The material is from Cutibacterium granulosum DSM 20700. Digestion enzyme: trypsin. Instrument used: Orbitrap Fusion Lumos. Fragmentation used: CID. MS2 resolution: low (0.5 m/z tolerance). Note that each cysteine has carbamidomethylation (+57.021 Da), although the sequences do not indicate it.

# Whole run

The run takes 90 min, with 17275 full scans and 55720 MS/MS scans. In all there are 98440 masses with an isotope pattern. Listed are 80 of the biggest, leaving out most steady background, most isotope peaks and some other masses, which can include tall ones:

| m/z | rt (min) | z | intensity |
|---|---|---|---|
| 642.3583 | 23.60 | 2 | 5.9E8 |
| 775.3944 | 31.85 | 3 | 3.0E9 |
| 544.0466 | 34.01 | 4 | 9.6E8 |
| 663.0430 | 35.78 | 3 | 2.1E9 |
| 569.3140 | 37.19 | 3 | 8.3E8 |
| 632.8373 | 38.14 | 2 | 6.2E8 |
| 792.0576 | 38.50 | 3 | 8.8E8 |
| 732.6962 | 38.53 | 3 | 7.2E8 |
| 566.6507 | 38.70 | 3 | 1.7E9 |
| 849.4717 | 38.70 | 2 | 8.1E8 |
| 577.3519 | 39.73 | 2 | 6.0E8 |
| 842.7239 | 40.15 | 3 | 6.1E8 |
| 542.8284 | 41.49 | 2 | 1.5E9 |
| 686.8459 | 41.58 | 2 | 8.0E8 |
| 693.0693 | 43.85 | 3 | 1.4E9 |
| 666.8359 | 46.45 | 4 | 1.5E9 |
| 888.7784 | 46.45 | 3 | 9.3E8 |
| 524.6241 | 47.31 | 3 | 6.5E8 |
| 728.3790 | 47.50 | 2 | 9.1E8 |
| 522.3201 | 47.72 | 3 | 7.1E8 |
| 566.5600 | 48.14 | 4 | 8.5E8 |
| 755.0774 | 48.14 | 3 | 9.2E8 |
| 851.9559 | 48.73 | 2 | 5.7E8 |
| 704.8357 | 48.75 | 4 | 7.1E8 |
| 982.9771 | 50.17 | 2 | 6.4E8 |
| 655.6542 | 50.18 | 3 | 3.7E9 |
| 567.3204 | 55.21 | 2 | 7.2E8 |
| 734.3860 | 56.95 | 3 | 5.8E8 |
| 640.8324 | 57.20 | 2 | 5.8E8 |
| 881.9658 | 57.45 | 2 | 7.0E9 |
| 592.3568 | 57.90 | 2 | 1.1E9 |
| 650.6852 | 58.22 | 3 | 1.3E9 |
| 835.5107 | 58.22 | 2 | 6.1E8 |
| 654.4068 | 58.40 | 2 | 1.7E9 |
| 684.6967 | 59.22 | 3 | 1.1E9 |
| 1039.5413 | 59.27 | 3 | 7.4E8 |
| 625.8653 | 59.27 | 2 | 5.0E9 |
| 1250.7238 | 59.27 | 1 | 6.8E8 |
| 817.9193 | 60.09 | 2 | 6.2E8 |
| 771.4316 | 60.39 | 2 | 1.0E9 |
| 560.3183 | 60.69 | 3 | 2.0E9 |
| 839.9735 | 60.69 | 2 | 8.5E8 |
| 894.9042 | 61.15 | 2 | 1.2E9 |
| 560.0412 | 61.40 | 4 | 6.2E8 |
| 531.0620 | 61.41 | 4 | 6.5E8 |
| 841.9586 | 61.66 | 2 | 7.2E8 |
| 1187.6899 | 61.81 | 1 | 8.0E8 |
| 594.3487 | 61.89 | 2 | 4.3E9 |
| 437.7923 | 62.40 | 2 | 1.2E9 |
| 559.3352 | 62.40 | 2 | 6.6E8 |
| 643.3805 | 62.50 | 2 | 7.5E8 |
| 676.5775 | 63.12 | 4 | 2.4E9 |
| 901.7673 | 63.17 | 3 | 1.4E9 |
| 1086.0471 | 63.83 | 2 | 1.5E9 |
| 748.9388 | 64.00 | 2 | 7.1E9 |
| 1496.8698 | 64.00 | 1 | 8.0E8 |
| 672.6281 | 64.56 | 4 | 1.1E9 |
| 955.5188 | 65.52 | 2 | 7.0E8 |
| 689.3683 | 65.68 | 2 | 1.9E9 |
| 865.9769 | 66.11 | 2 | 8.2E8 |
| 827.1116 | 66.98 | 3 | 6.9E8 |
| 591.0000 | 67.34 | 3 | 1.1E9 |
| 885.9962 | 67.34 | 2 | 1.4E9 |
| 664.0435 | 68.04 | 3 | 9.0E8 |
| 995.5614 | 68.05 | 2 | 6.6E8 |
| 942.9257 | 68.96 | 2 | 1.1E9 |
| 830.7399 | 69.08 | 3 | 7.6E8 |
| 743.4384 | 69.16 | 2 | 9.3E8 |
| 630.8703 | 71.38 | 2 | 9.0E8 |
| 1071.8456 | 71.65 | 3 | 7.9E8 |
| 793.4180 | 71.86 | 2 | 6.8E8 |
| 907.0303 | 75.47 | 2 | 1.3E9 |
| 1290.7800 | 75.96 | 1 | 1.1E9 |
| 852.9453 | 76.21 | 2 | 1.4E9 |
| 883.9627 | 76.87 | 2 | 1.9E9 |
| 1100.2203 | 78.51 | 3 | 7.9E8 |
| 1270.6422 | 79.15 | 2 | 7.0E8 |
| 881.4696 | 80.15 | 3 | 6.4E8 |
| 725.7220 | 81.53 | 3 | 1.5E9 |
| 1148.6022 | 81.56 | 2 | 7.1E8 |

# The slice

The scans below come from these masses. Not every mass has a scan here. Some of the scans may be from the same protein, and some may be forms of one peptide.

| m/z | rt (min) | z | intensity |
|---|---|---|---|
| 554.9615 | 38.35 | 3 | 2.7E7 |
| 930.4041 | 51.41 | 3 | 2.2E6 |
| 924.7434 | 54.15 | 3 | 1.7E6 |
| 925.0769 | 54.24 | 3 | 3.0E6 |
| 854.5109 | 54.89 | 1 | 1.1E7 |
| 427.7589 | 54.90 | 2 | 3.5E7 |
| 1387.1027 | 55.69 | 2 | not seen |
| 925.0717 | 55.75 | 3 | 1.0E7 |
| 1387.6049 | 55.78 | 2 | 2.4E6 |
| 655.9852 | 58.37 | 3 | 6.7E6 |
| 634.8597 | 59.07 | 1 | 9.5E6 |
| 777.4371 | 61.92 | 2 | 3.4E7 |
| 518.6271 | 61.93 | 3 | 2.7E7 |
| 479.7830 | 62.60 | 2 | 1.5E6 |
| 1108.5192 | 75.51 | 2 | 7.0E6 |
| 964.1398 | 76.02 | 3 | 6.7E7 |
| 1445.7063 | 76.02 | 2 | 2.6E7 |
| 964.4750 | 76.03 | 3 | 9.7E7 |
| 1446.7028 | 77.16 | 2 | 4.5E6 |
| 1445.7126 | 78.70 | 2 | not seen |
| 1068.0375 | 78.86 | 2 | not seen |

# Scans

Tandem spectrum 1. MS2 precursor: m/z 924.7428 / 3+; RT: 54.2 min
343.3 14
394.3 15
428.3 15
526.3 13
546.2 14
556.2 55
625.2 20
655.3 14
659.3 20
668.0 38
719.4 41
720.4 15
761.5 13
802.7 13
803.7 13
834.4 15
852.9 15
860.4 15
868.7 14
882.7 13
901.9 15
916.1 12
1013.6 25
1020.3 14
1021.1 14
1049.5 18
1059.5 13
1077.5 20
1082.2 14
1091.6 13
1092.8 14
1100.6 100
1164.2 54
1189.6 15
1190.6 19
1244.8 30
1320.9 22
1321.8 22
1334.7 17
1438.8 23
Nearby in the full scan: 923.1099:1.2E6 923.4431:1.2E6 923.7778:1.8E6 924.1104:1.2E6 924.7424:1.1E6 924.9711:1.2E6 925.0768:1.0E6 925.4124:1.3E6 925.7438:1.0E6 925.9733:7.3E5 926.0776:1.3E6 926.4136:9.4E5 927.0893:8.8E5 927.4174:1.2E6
Assigned peaks:
| m/z | ion |
|---|---|
| 1100.6 | y10 |
| 1334.7 | y12 |
| 668.0 | y12^2 |
| 852.9 | y16^2 |
| 1020.3 | y19^2 |
| 1164.2 | y22^2 |
| 1438.8 | b14 |
| 719.4 | b14^2 |
| 428.3 | b4-18 |
| 556.2 | b6-18 |
| 546.2 | a6 |
Suggested sequence: EGVCGACGFMVNGVPHGPLDNTPACR
ID confidence: 90%
From: Succinate dehydrogenase (H641_00502, U1GJZ2)

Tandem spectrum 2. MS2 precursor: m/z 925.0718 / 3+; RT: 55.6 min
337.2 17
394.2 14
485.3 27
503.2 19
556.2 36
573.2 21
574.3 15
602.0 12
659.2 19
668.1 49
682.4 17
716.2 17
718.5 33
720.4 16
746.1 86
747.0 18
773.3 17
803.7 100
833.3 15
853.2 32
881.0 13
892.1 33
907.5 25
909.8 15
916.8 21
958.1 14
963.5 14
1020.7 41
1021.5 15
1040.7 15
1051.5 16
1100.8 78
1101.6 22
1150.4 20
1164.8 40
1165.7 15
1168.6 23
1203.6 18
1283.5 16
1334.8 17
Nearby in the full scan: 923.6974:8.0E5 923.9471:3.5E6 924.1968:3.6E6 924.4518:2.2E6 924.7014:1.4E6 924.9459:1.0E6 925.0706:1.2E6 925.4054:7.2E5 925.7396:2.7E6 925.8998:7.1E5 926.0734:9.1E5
Against scan 1, this peptide measures about 0.99 Da heavier. The peaks in common include scan 1's y12, y12^2, y16^2 and y19^2.
Assigned peaks:
| m/z | ion |
|---|---|
| 718.5 | y6 |
| 833.3 | y7 |
| 1334.8 | y12 |
| 668.1 | y12^2 |
| 746.1 | y14^2 |
| 803.7 | y15^2 |
| 853.2 | y16^2 |
| 1020.7 | y19^2 |
| 1164.8 | y22^2 |
| 1168.6 | b11 |
| 1283.5 | b12 |
| 720.4 | b14^2 |
| 556.2 | b6-18 |
| 773.3 | b8-18 |
| 1051.5 | b10-18 |
| 485.3 | b5-18 or y4-18 |
| 503.2 | b5 or y4 |
| 1100.8 | y20^2 or y10 |
Suggested sequence: EGVCGACGFMVN[+0.9840]GVPHGPLDNTPACR
ID confidence: 80%
From: Succinate dehydrogenase (H641_00502, U1GJZ2), if the peptide is right

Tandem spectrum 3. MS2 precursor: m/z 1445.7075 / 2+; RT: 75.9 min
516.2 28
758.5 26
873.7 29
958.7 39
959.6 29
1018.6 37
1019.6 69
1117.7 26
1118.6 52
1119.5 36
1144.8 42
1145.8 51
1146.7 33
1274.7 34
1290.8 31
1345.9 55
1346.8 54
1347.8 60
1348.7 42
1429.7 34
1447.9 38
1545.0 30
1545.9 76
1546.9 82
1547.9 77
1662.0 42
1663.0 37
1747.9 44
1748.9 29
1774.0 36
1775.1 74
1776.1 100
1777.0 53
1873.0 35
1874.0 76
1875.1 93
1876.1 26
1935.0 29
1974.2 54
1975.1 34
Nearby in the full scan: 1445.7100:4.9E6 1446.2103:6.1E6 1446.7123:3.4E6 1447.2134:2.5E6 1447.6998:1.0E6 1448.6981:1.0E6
Assigned peaks:
| m/z | ion |
|---|---|
| 516.2 | y4 |
| 758.5 | y6 |
| 958.7 | y8 |
| 1144.8 | y9 |
| 1545.0 | y13 |
| 1774.0 | y15 |
| 1873.0 | y16 |
| 1018.6 | b9 |
| 1117.7 | b10 |
| 1546.9 | b14 |
| 959.6 | y8 M+1 |
| 1547.9 | b14 M+1 |
Suggested sequence: ATGHFQNYVVNDAEAEWSILELLDR
ID confidence: 90%
From: Succinate dehydrogenase (H641_00502, U1GJZ2)

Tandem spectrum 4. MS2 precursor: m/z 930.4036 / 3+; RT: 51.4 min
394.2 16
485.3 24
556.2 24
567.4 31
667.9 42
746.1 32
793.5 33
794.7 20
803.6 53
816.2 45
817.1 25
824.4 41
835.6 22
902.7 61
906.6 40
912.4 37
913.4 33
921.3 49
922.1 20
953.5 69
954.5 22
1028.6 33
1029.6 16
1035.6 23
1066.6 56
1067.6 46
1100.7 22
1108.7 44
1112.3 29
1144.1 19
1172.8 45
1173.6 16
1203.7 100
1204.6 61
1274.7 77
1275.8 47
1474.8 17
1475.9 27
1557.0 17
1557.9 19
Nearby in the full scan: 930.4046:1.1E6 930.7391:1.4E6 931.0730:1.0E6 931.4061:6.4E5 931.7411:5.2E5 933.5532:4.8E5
Relative to scan 1, the neutral mass is about 16.98 Da heavier. Recurring here: scan 1's y10 and y12^2. Shifted by that mass, divided by the ion's charge: that scan's y19^2 to 1028.6, y22^2 to 1172.8.
Assigned peaks:
| m/z | ion |
|---|---|
| 1100.7 | y10 |
| 667.9 | y12^2 |
| 746.1 | y14^2 |
| 803.6 | y15^2 |
| 1028.6 | y19^2 |
| 1108.7 | y20^2 |
| 1172.8 | y22^2 |
| 835.6 | y23^3 |
| 556.2 | b6-18 |
| 485.3 | y4-18 or b5-18 |
| 1144.1 | y21^2 or b22^2 |
Suggested sequence: EGVCGACGFM[+15.9949]VN[+0.9840]GVPHGPLDNTPACR
ID confidence: 80%
From: Succinate dehydrogenase (H641_00502, U1GJZ2), if the peptide is right

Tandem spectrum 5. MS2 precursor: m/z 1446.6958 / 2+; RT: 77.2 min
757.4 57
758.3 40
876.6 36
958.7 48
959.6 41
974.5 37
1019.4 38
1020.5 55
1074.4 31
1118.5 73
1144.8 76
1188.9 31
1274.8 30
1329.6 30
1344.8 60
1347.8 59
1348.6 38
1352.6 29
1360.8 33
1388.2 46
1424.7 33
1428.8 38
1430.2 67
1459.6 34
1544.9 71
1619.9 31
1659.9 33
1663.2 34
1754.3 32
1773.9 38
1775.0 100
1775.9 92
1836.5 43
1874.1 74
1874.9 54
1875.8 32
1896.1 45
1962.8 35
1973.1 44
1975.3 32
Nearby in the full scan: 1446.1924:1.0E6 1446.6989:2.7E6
Against scan 3, this peptide measures about 1.98 Da heavier. Recurring here: scan 3's y8, y9 and y13.
Assigned peaks:
| m/z | ion |
|---|---|
| 958.7 | y8 |
| 1144.8 | y9 |
| 1344.8 | y11 |
| 1544.9 | y13 |
| 1659.9 | y14 |
| 1775.0 | y15 |
| 1874.1 | y16 |
| 1973.1 | y17 |
| 1360.8 | y23^2 |
| 757.4 | b7 |
| 1019.4 | b9 |
| 1619.9 | b15 |
| 1352.6 | y23-17^2 |
| 1775.9 | y15 M+1 |
| 1874.9 | y16 M+1 |
Suggested sequence: ATGHFQN[+0.9840]YVVN[+0.9840]DAEAEWSILELLDR
ID confidence: 70%
Competing matches: ATGHFQ[+0.9840]NYVVN[+0.9840]DAEAEWSILELLDR 20%
These differ only in where the modification sits.
From: Succinate dehydrogenase (H641_00502, U1GJZ2)

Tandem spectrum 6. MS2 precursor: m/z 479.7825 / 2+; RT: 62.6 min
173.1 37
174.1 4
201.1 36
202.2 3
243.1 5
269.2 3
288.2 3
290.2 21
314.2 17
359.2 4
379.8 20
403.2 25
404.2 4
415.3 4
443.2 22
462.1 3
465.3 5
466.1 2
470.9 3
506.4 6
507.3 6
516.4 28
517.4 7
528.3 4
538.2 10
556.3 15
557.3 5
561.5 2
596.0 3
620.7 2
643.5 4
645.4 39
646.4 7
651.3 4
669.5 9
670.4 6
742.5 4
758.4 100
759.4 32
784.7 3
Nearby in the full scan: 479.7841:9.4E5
Assigned peaks:
| m/z | ion |
|---|---|
| 290.2 | y2 |
| 403.2 | y3 |
| 516.4 | y4 |
| 645.4 | y5 |
| 758.4 | y6 |
| 379.8 | y6^2 |
| 201.1 | b2 |
| 314.2 | b3 |
| 443.2 | b4 |
| 556.3 | b5 |
| 669.5 | b6 |
| 538.2 | b5-18 |
| 173.1 | a2 |
| 415.3 | a4 |
| 528.3 | a5 |
| 470.9 | precursor-18^2 |
| 404.2 | y3 M+1 |
| 517.4 | y4 M+1 |
| 557.3 | b5 M+1 |
| 646.4 | y5 M+1 |
| 759.4 | y6 M+1 |
Suggested sequence: SILELLDR
ID confidence: 99%
From: Succinate dehydrogenase (H641_00502, U1GJZ2)

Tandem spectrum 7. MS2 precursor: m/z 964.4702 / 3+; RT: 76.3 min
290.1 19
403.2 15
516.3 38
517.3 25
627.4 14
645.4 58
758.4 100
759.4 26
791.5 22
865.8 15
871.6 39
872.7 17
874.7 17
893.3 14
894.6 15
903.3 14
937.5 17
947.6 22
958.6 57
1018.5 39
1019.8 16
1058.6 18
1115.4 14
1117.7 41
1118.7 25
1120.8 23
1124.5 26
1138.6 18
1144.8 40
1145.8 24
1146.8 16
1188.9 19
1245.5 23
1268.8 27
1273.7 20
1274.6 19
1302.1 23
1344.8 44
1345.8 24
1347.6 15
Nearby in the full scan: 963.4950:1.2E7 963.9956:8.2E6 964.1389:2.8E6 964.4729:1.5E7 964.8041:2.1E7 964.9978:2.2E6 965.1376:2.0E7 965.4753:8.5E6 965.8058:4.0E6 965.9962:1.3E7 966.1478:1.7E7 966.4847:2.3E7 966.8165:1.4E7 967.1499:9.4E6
Compared with scan 3, the neutral mass is about 0.99 Da heavier. The peaks in common include that scan's b9, b10, y4, y6, y8 and y9.
Assigned peaks:
| m/z | ion |
|---|---|
| 290.1 | y2 |
| 403.2 | y3 |
| 516.3 | y4 |
| 645.4 | y5 |
| 758.4 | y6 |
| 871.6 | y7 |
| 958.6 | y8 |
| 1144.8 | y9 |
| 1273.7 | y10 |
| 1344.8 | y11 |
| 937.5 | y16^2 |
| 1018.5 | b9 |
| 1117.7 | b10 |
| 1347.6 | b12 |
| 874.7 | b16^2 |
| 1124.5 | b20^2 |
| 1188.9 | b21^2 |
| 1245.5 | b22^2 |
| 1302.1 | b23^2 |
| 627.4 | y5-18 |
| 1058.6 | b19-18^2 |
| 759.4 | y6 M+1 |
| 872.7 | y7 M+1 |
| 1118.7 | b10 M+1 |
| 1145.8 | y9 M+1 |
| 1274.6 | y10 M+1 |
| 1345.8 | y11 M+1 |
Suggested sequence: ATGHFQNYVVN[+0.9840]DAEAEWSILELLDR
ID confidence: 80%
Competing matches: ATGHFQN[+0.9840]YVVNDAEAEWSILELLDR 5%
These differ only in where the modification sits.
From: Succinate dehydrogenase (H641_00502, U1GJZ2)

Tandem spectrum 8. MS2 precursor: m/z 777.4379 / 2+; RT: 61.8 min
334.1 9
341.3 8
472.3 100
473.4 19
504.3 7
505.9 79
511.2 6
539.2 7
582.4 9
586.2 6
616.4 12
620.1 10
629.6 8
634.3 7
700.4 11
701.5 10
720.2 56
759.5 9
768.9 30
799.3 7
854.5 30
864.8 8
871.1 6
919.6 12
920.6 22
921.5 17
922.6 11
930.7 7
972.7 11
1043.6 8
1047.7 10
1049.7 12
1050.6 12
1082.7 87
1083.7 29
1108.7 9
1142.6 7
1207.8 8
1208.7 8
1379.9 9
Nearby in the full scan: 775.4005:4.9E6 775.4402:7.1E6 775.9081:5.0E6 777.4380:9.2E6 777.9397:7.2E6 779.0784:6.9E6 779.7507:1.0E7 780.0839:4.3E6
Assigned peaks:
| m/z | ion |
|---|---|
| 472.3 | y4 |
| 854.5 | y8 |
| 505.9 | y9^2 |
| 720.2 | y13^2 |
| 1082.7 | b10 |
| 1379.9 | b13 |
| 1108.7 | y10-17 |
| 1207.8 | y11-17 |
| 700.4 | b6 or y6 |
| 473.4 | y4 M+1 |
| 1083.7 | b10 M+1 |
Suggested sequence: DLTVDRGPLDALIR
ID confidence: 99%
From: Succinate dehydrogenase (H641_00502, U1GJZ2)

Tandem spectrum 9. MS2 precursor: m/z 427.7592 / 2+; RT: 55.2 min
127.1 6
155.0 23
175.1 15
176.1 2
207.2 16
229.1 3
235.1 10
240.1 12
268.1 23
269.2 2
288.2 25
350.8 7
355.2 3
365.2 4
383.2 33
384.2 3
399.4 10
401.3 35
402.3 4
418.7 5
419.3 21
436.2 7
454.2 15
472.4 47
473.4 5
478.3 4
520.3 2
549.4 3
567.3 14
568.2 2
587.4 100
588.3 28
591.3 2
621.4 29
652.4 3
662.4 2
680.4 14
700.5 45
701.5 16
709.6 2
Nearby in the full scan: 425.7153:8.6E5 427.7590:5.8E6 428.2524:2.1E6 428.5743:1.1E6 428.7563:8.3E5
Relative to scan 8, this peptide measures about 699.36 Da lighter. Shared peaks include scan 8's y4. Moved by the same mass: scan 8's b10 to 383.2 (b4 here), b13 to 680.4 (b7 here).
Assigned peaks:
| m/z | ion |
|---|---|
| 175.1 | y1 |
| 288.2 | y2 |
| 401.3 | y3 |
| 472.4 | y4 |
| 587.4 | y5 |
| 700.5 | y6 |
| 350.8 | y6^2 |
| 399.4 | y7^2 |
| 155.0 | b2 |
| 268.1 | b3 |
| 383.2 | b4 |
| 454.2 | b5 |
| 567.3 | b6 |
| 680.4 | b7 |
| 365.2 | b4-18 |
| 436.2 | b5-18 |
| 549.4 | b6-18 |
| 662.4 | b7-18 |
| 127.1 | a2 |
| 240.1 | a3 |
| 355.2 | a4 |
| 652.4 | a7 |
| 418.7 | precursor-18^2 |
| 402.3 | y3 M+1 |
| 473.4 | y4 M+1 |
| 568.2 | b6 M+1 |
| 588.3 | y5 M+1 |
| 701.5 | y6 M+1 |
Suggested sequence: GPLDALIR
ID confidence: 99%
From: Succinate dehydrogenase (H641_00502, U1GJZ2)

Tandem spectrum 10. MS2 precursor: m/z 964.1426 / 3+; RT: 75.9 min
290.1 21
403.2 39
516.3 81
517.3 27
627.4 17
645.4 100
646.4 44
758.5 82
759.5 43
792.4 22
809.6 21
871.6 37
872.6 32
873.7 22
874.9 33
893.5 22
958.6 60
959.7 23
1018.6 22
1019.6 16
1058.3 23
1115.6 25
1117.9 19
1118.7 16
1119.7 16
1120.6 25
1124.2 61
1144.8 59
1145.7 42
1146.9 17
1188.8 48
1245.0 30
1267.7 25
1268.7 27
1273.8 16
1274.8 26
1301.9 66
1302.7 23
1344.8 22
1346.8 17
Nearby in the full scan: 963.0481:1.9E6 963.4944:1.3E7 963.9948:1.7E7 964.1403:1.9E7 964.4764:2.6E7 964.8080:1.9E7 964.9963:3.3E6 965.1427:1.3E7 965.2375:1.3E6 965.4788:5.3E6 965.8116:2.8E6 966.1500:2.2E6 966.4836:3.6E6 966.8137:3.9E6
The same neutral mass as scan 3, at another charge and at about the same time. Recurring here: that scan's b9, y4, y6, y8 and y9.
Assigned peaks:
| m/z | ion |
|---|---|
| 290.1 | y2 |
| 403.2 | y3 |
| 516.3 | y4 |
| 645.4 | y5 |
| 758.5 | y6 |
| 871.6 | y7 |
| 958.6 | y8 |
| 1144.8 | y9 |
| 1273.8 | y10 |
| 1344.8 | y11 |
| 1018.6 | b9 |
| 1346.8 | b12 |
| 809.6 | b15^2 |
| 1245.0 | b22^2 |
| 627.4 | y5-18 |
| 517.3 | y4 M+1 |
| 646.4 | y5 M+1 |
| 759.5 | y6 M+1 |
| 959.7 | y8 M+1 |
| 1019.6 | b9 M+1 |
| 1145.7 | y9 M+1 |
Suggested sequence: ATGHFQNYVVNDAEAEWSILELLDR
ID confidence: 99%
From: Succinate dehydrogenase (H641_00502, U1GJZ2)

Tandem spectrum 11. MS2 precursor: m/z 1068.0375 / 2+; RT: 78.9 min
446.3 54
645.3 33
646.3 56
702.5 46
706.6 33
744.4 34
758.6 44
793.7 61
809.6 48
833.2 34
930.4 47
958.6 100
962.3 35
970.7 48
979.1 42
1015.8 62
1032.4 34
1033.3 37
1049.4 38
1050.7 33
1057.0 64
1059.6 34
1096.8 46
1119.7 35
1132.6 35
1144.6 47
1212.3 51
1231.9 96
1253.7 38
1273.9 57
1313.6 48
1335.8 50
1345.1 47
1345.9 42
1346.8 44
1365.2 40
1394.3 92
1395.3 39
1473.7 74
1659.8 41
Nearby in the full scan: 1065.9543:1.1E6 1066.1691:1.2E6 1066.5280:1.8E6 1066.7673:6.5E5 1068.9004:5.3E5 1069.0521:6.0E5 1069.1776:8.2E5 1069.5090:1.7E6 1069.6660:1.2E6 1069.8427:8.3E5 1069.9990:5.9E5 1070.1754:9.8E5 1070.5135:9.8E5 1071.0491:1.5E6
Relative to scan 3, this peptide measures about 755.34 Da lighter. Shared peaks include that scan's y6, y8 and y9.
Assigned peaks:
| m/z | ion |
|---|---|
| 645.3 | y5 |
| 758.6 | y6 |
| 958.6 | y8 |
| 1144.6 | y9 |
| 1273.9 | y10 |
| 1345.1 | y11 |
| 1473.7 | y12 |
| 1659.8 | y14 |
| 1345.9 | y11 M+1 |
Suggested sequence: YVVNDAEAEWSILELLDR
ID confidence: 90%
From: Succinate dehydrogenase (H641_00502, U1GJZ2)

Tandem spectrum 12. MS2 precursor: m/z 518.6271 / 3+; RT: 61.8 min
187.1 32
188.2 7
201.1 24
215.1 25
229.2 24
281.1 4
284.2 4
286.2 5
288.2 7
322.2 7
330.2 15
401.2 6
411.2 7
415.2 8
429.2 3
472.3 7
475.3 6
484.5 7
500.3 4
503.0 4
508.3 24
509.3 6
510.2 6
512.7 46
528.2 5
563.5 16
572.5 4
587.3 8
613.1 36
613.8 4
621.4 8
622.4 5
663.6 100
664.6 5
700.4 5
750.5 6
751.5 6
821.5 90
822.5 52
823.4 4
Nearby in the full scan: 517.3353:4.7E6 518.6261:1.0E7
Relative to scan 9, this peptide measures about 699.36 Da heavier. Recurring here: that scan's y2, y4 and y5.
Assigned peaks:
| m/z | ion |
|---|---|
| 288.2 | y2 |
| 472.3 | y4 |
| 587.3 | y5 |
| 563.5 | y10^2 |
| 613.1 | y11^2 |
| 663.6 | y12^2 |
| 229.2 | b2 |
| 330.2 | b3 |
| 429.2 | b4 |
| 215.1 | b4^2 |
| 484.5 | b9^2 |
| 411.2 | b4-18 |
| 201.1 | a2 or y3^2 |
| 512.7 | precursor-18^3 |
Suggested sequence: DLTVDRGPLDALIR
ID confidence: 99%
From: Succinate dehydrogenase (H641_00502, U1GJZ2)

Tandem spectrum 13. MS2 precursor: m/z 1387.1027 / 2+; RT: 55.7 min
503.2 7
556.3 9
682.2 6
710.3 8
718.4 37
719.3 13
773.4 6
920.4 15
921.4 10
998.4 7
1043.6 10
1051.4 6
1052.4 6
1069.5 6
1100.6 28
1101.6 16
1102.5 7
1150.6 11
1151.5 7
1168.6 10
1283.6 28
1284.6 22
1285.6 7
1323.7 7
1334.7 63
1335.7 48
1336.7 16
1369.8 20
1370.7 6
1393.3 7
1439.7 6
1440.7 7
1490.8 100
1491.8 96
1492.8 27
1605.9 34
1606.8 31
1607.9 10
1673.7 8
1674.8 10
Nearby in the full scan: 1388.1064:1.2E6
Assigned peaks:
| m/z | ion |
|---|---|
| 718.4 | y6 |
| 1043.6 | y9 |
| 1100.6 | y10 |
| 1334.7 | y12 |
| 1490.8 | y14 |
| 1605.9 | y15 |
| 1069.5 | b10 |
| 1168.6 | b11 |
| 1283.6 | b12 |
| 1439.7 | b14 |
| 1673.7 | b16 |
| 556.3 | b6-18 |
| 773.4 | b8-18 |
| 920.4 | b9-18 |
| 1051.4 | b10-18 |
| 1150.6 | b11-18 |
| 719.3 | y6 M+1 |
| 921.4 | b9-18 M+1 |
| 1101.6 | y10 M+1 |
| 1284.6 | b12 M+1 |
| 1335.7 | y12 M+1 |
| 1491.8 | y14 M+1 |
| 1606.8 | y15 M+1 |
| 1674.8 | b16 M+1 |
Suggested sequence: EGVCGACGFMVN[+0.9840]GVPHGPLDNTPACR
ID confidence: 90%
From: Succinate dehydrogenase (H641_00502, U1GJZ2)

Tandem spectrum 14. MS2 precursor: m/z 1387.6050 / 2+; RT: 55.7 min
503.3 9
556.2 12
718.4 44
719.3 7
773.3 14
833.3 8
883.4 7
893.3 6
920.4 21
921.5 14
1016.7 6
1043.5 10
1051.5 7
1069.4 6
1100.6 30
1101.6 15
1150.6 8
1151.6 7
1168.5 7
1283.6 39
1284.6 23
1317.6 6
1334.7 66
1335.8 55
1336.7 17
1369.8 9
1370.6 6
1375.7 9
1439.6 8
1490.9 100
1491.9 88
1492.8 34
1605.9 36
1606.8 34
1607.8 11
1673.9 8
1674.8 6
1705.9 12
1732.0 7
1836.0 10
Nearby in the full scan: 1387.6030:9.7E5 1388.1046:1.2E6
Assigned peaks:
| m/z | ion |
|---|---|
| 718.4 | y6 |
| 833.3 | y7 |
| 1043.5 | y9 |
| 1100.6 | y10 |
| 1334.7 | y12 |
| 1490.9 | y14 |
| 1605.9 | y15 |
| 1836.0 | y17 |
| 1069.4 | b10 |
| 1168.5 | b11 |
| 1283.6 | b12 |
| 1439.6 | b14 |
| 1673.9 | b16 |
| 1317.6 | y12-17 |
| 556.2 | b6-18 |
| 773.3 | b8-18 |
| 920.4 | b9-18 |
| 1051.5 | b10-18 |
| 1150.6 | b11-18 |
| 503.3 | y4 or b5 |
| 719.3 | y6 M+1 |
| 921.5 | b9-18 M+1 |
| 1101.6 | y10 M+1 |
| 1151.6 | b11-18 M+1 |
| 1284.6 | b12 M+1 |
| 1335.8 | y12 M+1 |
| 1491.9 | y14 M+1 |
| 1606.8 | y15 M+1 |
| 1674.8 | b16 M+1 |
Suggested sequence: EGVCGACGFMVN[+0.9840]GVPHGPLDNTPACR picked at isotope +1
ID confidence: 90%
From: Succinate dehydrogenase (H641_00502, U1GJZ2)

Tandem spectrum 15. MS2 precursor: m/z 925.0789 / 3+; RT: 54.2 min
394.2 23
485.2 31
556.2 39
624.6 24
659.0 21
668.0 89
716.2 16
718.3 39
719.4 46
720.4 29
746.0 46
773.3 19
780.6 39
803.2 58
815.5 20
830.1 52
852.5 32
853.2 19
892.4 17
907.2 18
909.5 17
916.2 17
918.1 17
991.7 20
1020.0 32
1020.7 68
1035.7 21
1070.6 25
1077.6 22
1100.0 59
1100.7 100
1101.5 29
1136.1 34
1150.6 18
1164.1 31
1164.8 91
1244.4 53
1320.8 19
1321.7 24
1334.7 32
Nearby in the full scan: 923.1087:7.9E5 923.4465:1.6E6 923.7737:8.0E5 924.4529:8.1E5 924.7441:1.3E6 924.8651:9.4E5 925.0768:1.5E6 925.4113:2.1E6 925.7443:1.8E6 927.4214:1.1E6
Assigned peaks:
| m/z | ion |
|---|---|
| 718.3 | y6 |
| 1334.7 | y12 |
| 668.0 | y12^2 |
| 746.0 | y14^2 |
| 803.2 | y15^2 |
| 852.5 | y16^2 |
| 918.1 | y17^2 |
| 991.7 | y18^2 |
| 1020.0 | y19^2 |
| 1100.0 | y20^2 |
| 1164.1 | y22^2 |
| 1244.4 | y23^2 |
| 830.1 | y23^3 |
| 556.2 | b6-18 |
| 716.2 | b7-18 |
| 773.3 | b8-18 |
| 1150.6 | b11-18 |
| 485.2 | y4-18 or b5-18 |
Suggested sequence: EGVCGACGFMVNGVPHGPLDNTPACR picked at isotope +1
ID confidence: 95%
From: Succinate dehydrogenase (H641_00502, U1GJZ2)

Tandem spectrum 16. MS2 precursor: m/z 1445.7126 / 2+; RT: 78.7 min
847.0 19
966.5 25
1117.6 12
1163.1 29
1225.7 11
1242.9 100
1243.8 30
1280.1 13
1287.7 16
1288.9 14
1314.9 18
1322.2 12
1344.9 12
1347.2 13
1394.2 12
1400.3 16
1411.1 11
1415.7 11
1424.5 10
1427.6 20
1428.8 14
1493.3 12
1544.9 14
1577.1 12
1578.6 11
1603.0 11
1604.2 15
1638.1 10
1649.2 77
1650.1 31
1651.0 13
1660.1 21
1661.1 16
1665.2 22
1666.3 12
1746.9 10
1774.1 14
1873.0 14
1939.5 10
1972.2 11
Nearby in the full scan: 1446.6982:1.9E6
The same precursor as scan 3, but 3 min later. The peaks in common include that scan's b10, y13, y15 and y16.
Assigned peaks:
| m/z | ion |
|---|---|
| 1344.9 | y11 |
| 1544.9 | y13 |
| 1774.1 | y15 |
| 1873.0 | y16 |
| 1972.2 | y17 |
| 1117.6 | b10 |
| 1746.9 | b16 |
| 1322.2 | y22-18^2 |
Suggested sequence: ATGHFQNYVVNDAEAEWSILELLDR
ID confidence: 90%
From: Succinate dehydrogenase (H641_00502, U1GJZ2)

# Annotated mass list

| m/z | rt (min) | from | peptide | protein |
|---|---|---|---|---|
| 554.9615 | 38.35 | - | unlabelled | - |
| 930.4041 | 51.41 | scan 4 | EGVCGACGFM[+15.9949]VN[+0.9840]GVPHGPLDNTPACR (uncertain) | Succinate dehydrogenase (U1GJZ2), if the peptide is right |
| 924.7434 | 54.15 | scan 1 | EGVCGACGFMVNGVPHGPLDNTPACR | Succinate dehydrogenase (U1GJZ2) |
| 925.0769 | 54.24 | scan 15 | EGVCGACGFMVNGVPHGPLDNTPACR picked at isotope +1 | Succinate dehydrogenase (U1GJZ2) |
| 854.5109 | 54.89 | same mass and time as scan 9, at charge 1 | GPLDALIR | Succinate dehydrogenase (U1GJZ2) |
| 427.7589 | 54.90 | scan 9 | GPLDALIR | Succinate dehydrogenase (U1GJZ2) |
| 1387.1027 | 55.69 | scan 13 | EGVCGACGFMVN[+0.9840]GVPHGPLDNTPACR | Succinate dehydrogenase (U1GJZ2) |
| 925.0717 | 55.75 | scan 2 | EGVCGACGFMVN[+0.9840]GVPHGPLDNTPACR (uncertain) | Succinate dehydrogenase (U1GJZ2), if the peptide is right |
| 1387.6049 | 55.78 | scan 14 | EGVCGACGFMVN[+0.9840]GVPHGPLDNTPACR picked at isotope +1 | Succinate dehydrogenase (U1GJZ2) |
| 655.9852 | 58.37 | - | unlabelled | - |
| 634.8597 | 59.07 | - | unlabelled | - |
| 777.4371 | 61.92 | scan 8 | DLTVDRGPLDALIR | Succinate dehydrogenase (U1GJZ2) |
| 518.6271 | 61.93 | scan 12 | DLTVDRGPLDALIR | Succinate dehydrogenase (U1GJZ2) |
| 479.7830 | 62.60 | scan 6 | SILELLDR | Succinate dehydrogenase (U1GJZ2) |
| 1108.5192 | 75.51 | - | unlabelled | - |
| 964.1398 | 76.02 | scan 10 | ATGHFQNYVVNDAEAEWSILELLDR | Succinate dehydrogenase (U1GJZ2) |
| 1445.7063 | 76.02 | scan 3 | ATGHFQNYVVNDAEAEWSILELLDR | Succinate dehydrogenase (U1GJZ2) |
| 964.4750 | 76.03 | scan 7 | ATGHFQNYVVN[+0.9840]DAEAEWSILELLDR (site uncertain) | Succinate dehydrogenase (U1GJZ2) |
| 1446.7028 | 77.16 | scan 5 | ATGHFQN[+0.9840]YVVN[+0.9840]DAEAEWSILELLDR (site uncertain) | Succinate dehydrogenase (U1GJZ2) |
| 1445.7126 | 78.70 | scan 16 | ATGHFQNYVVNDAEAEWSILELLDR | Succinate dehydrogenase (U1GJZ2) |
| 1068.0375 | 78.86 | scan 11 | YVVNDAEAEWSILELLDR | Succinate dehydrogenase (U1GJZ2) |

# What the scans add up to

- Scans 1, 3, 5, 6, 7, 8, 9, 10, 11, 12, 13, 14, 15 and 16: 6 peptides of Succinate dehydrogenase (H641_00502, U1GJZ2). These scans cover residues 15-39, 60-85 and 112-125 of its 251 residues. Scans 2 and 4 may belong here too.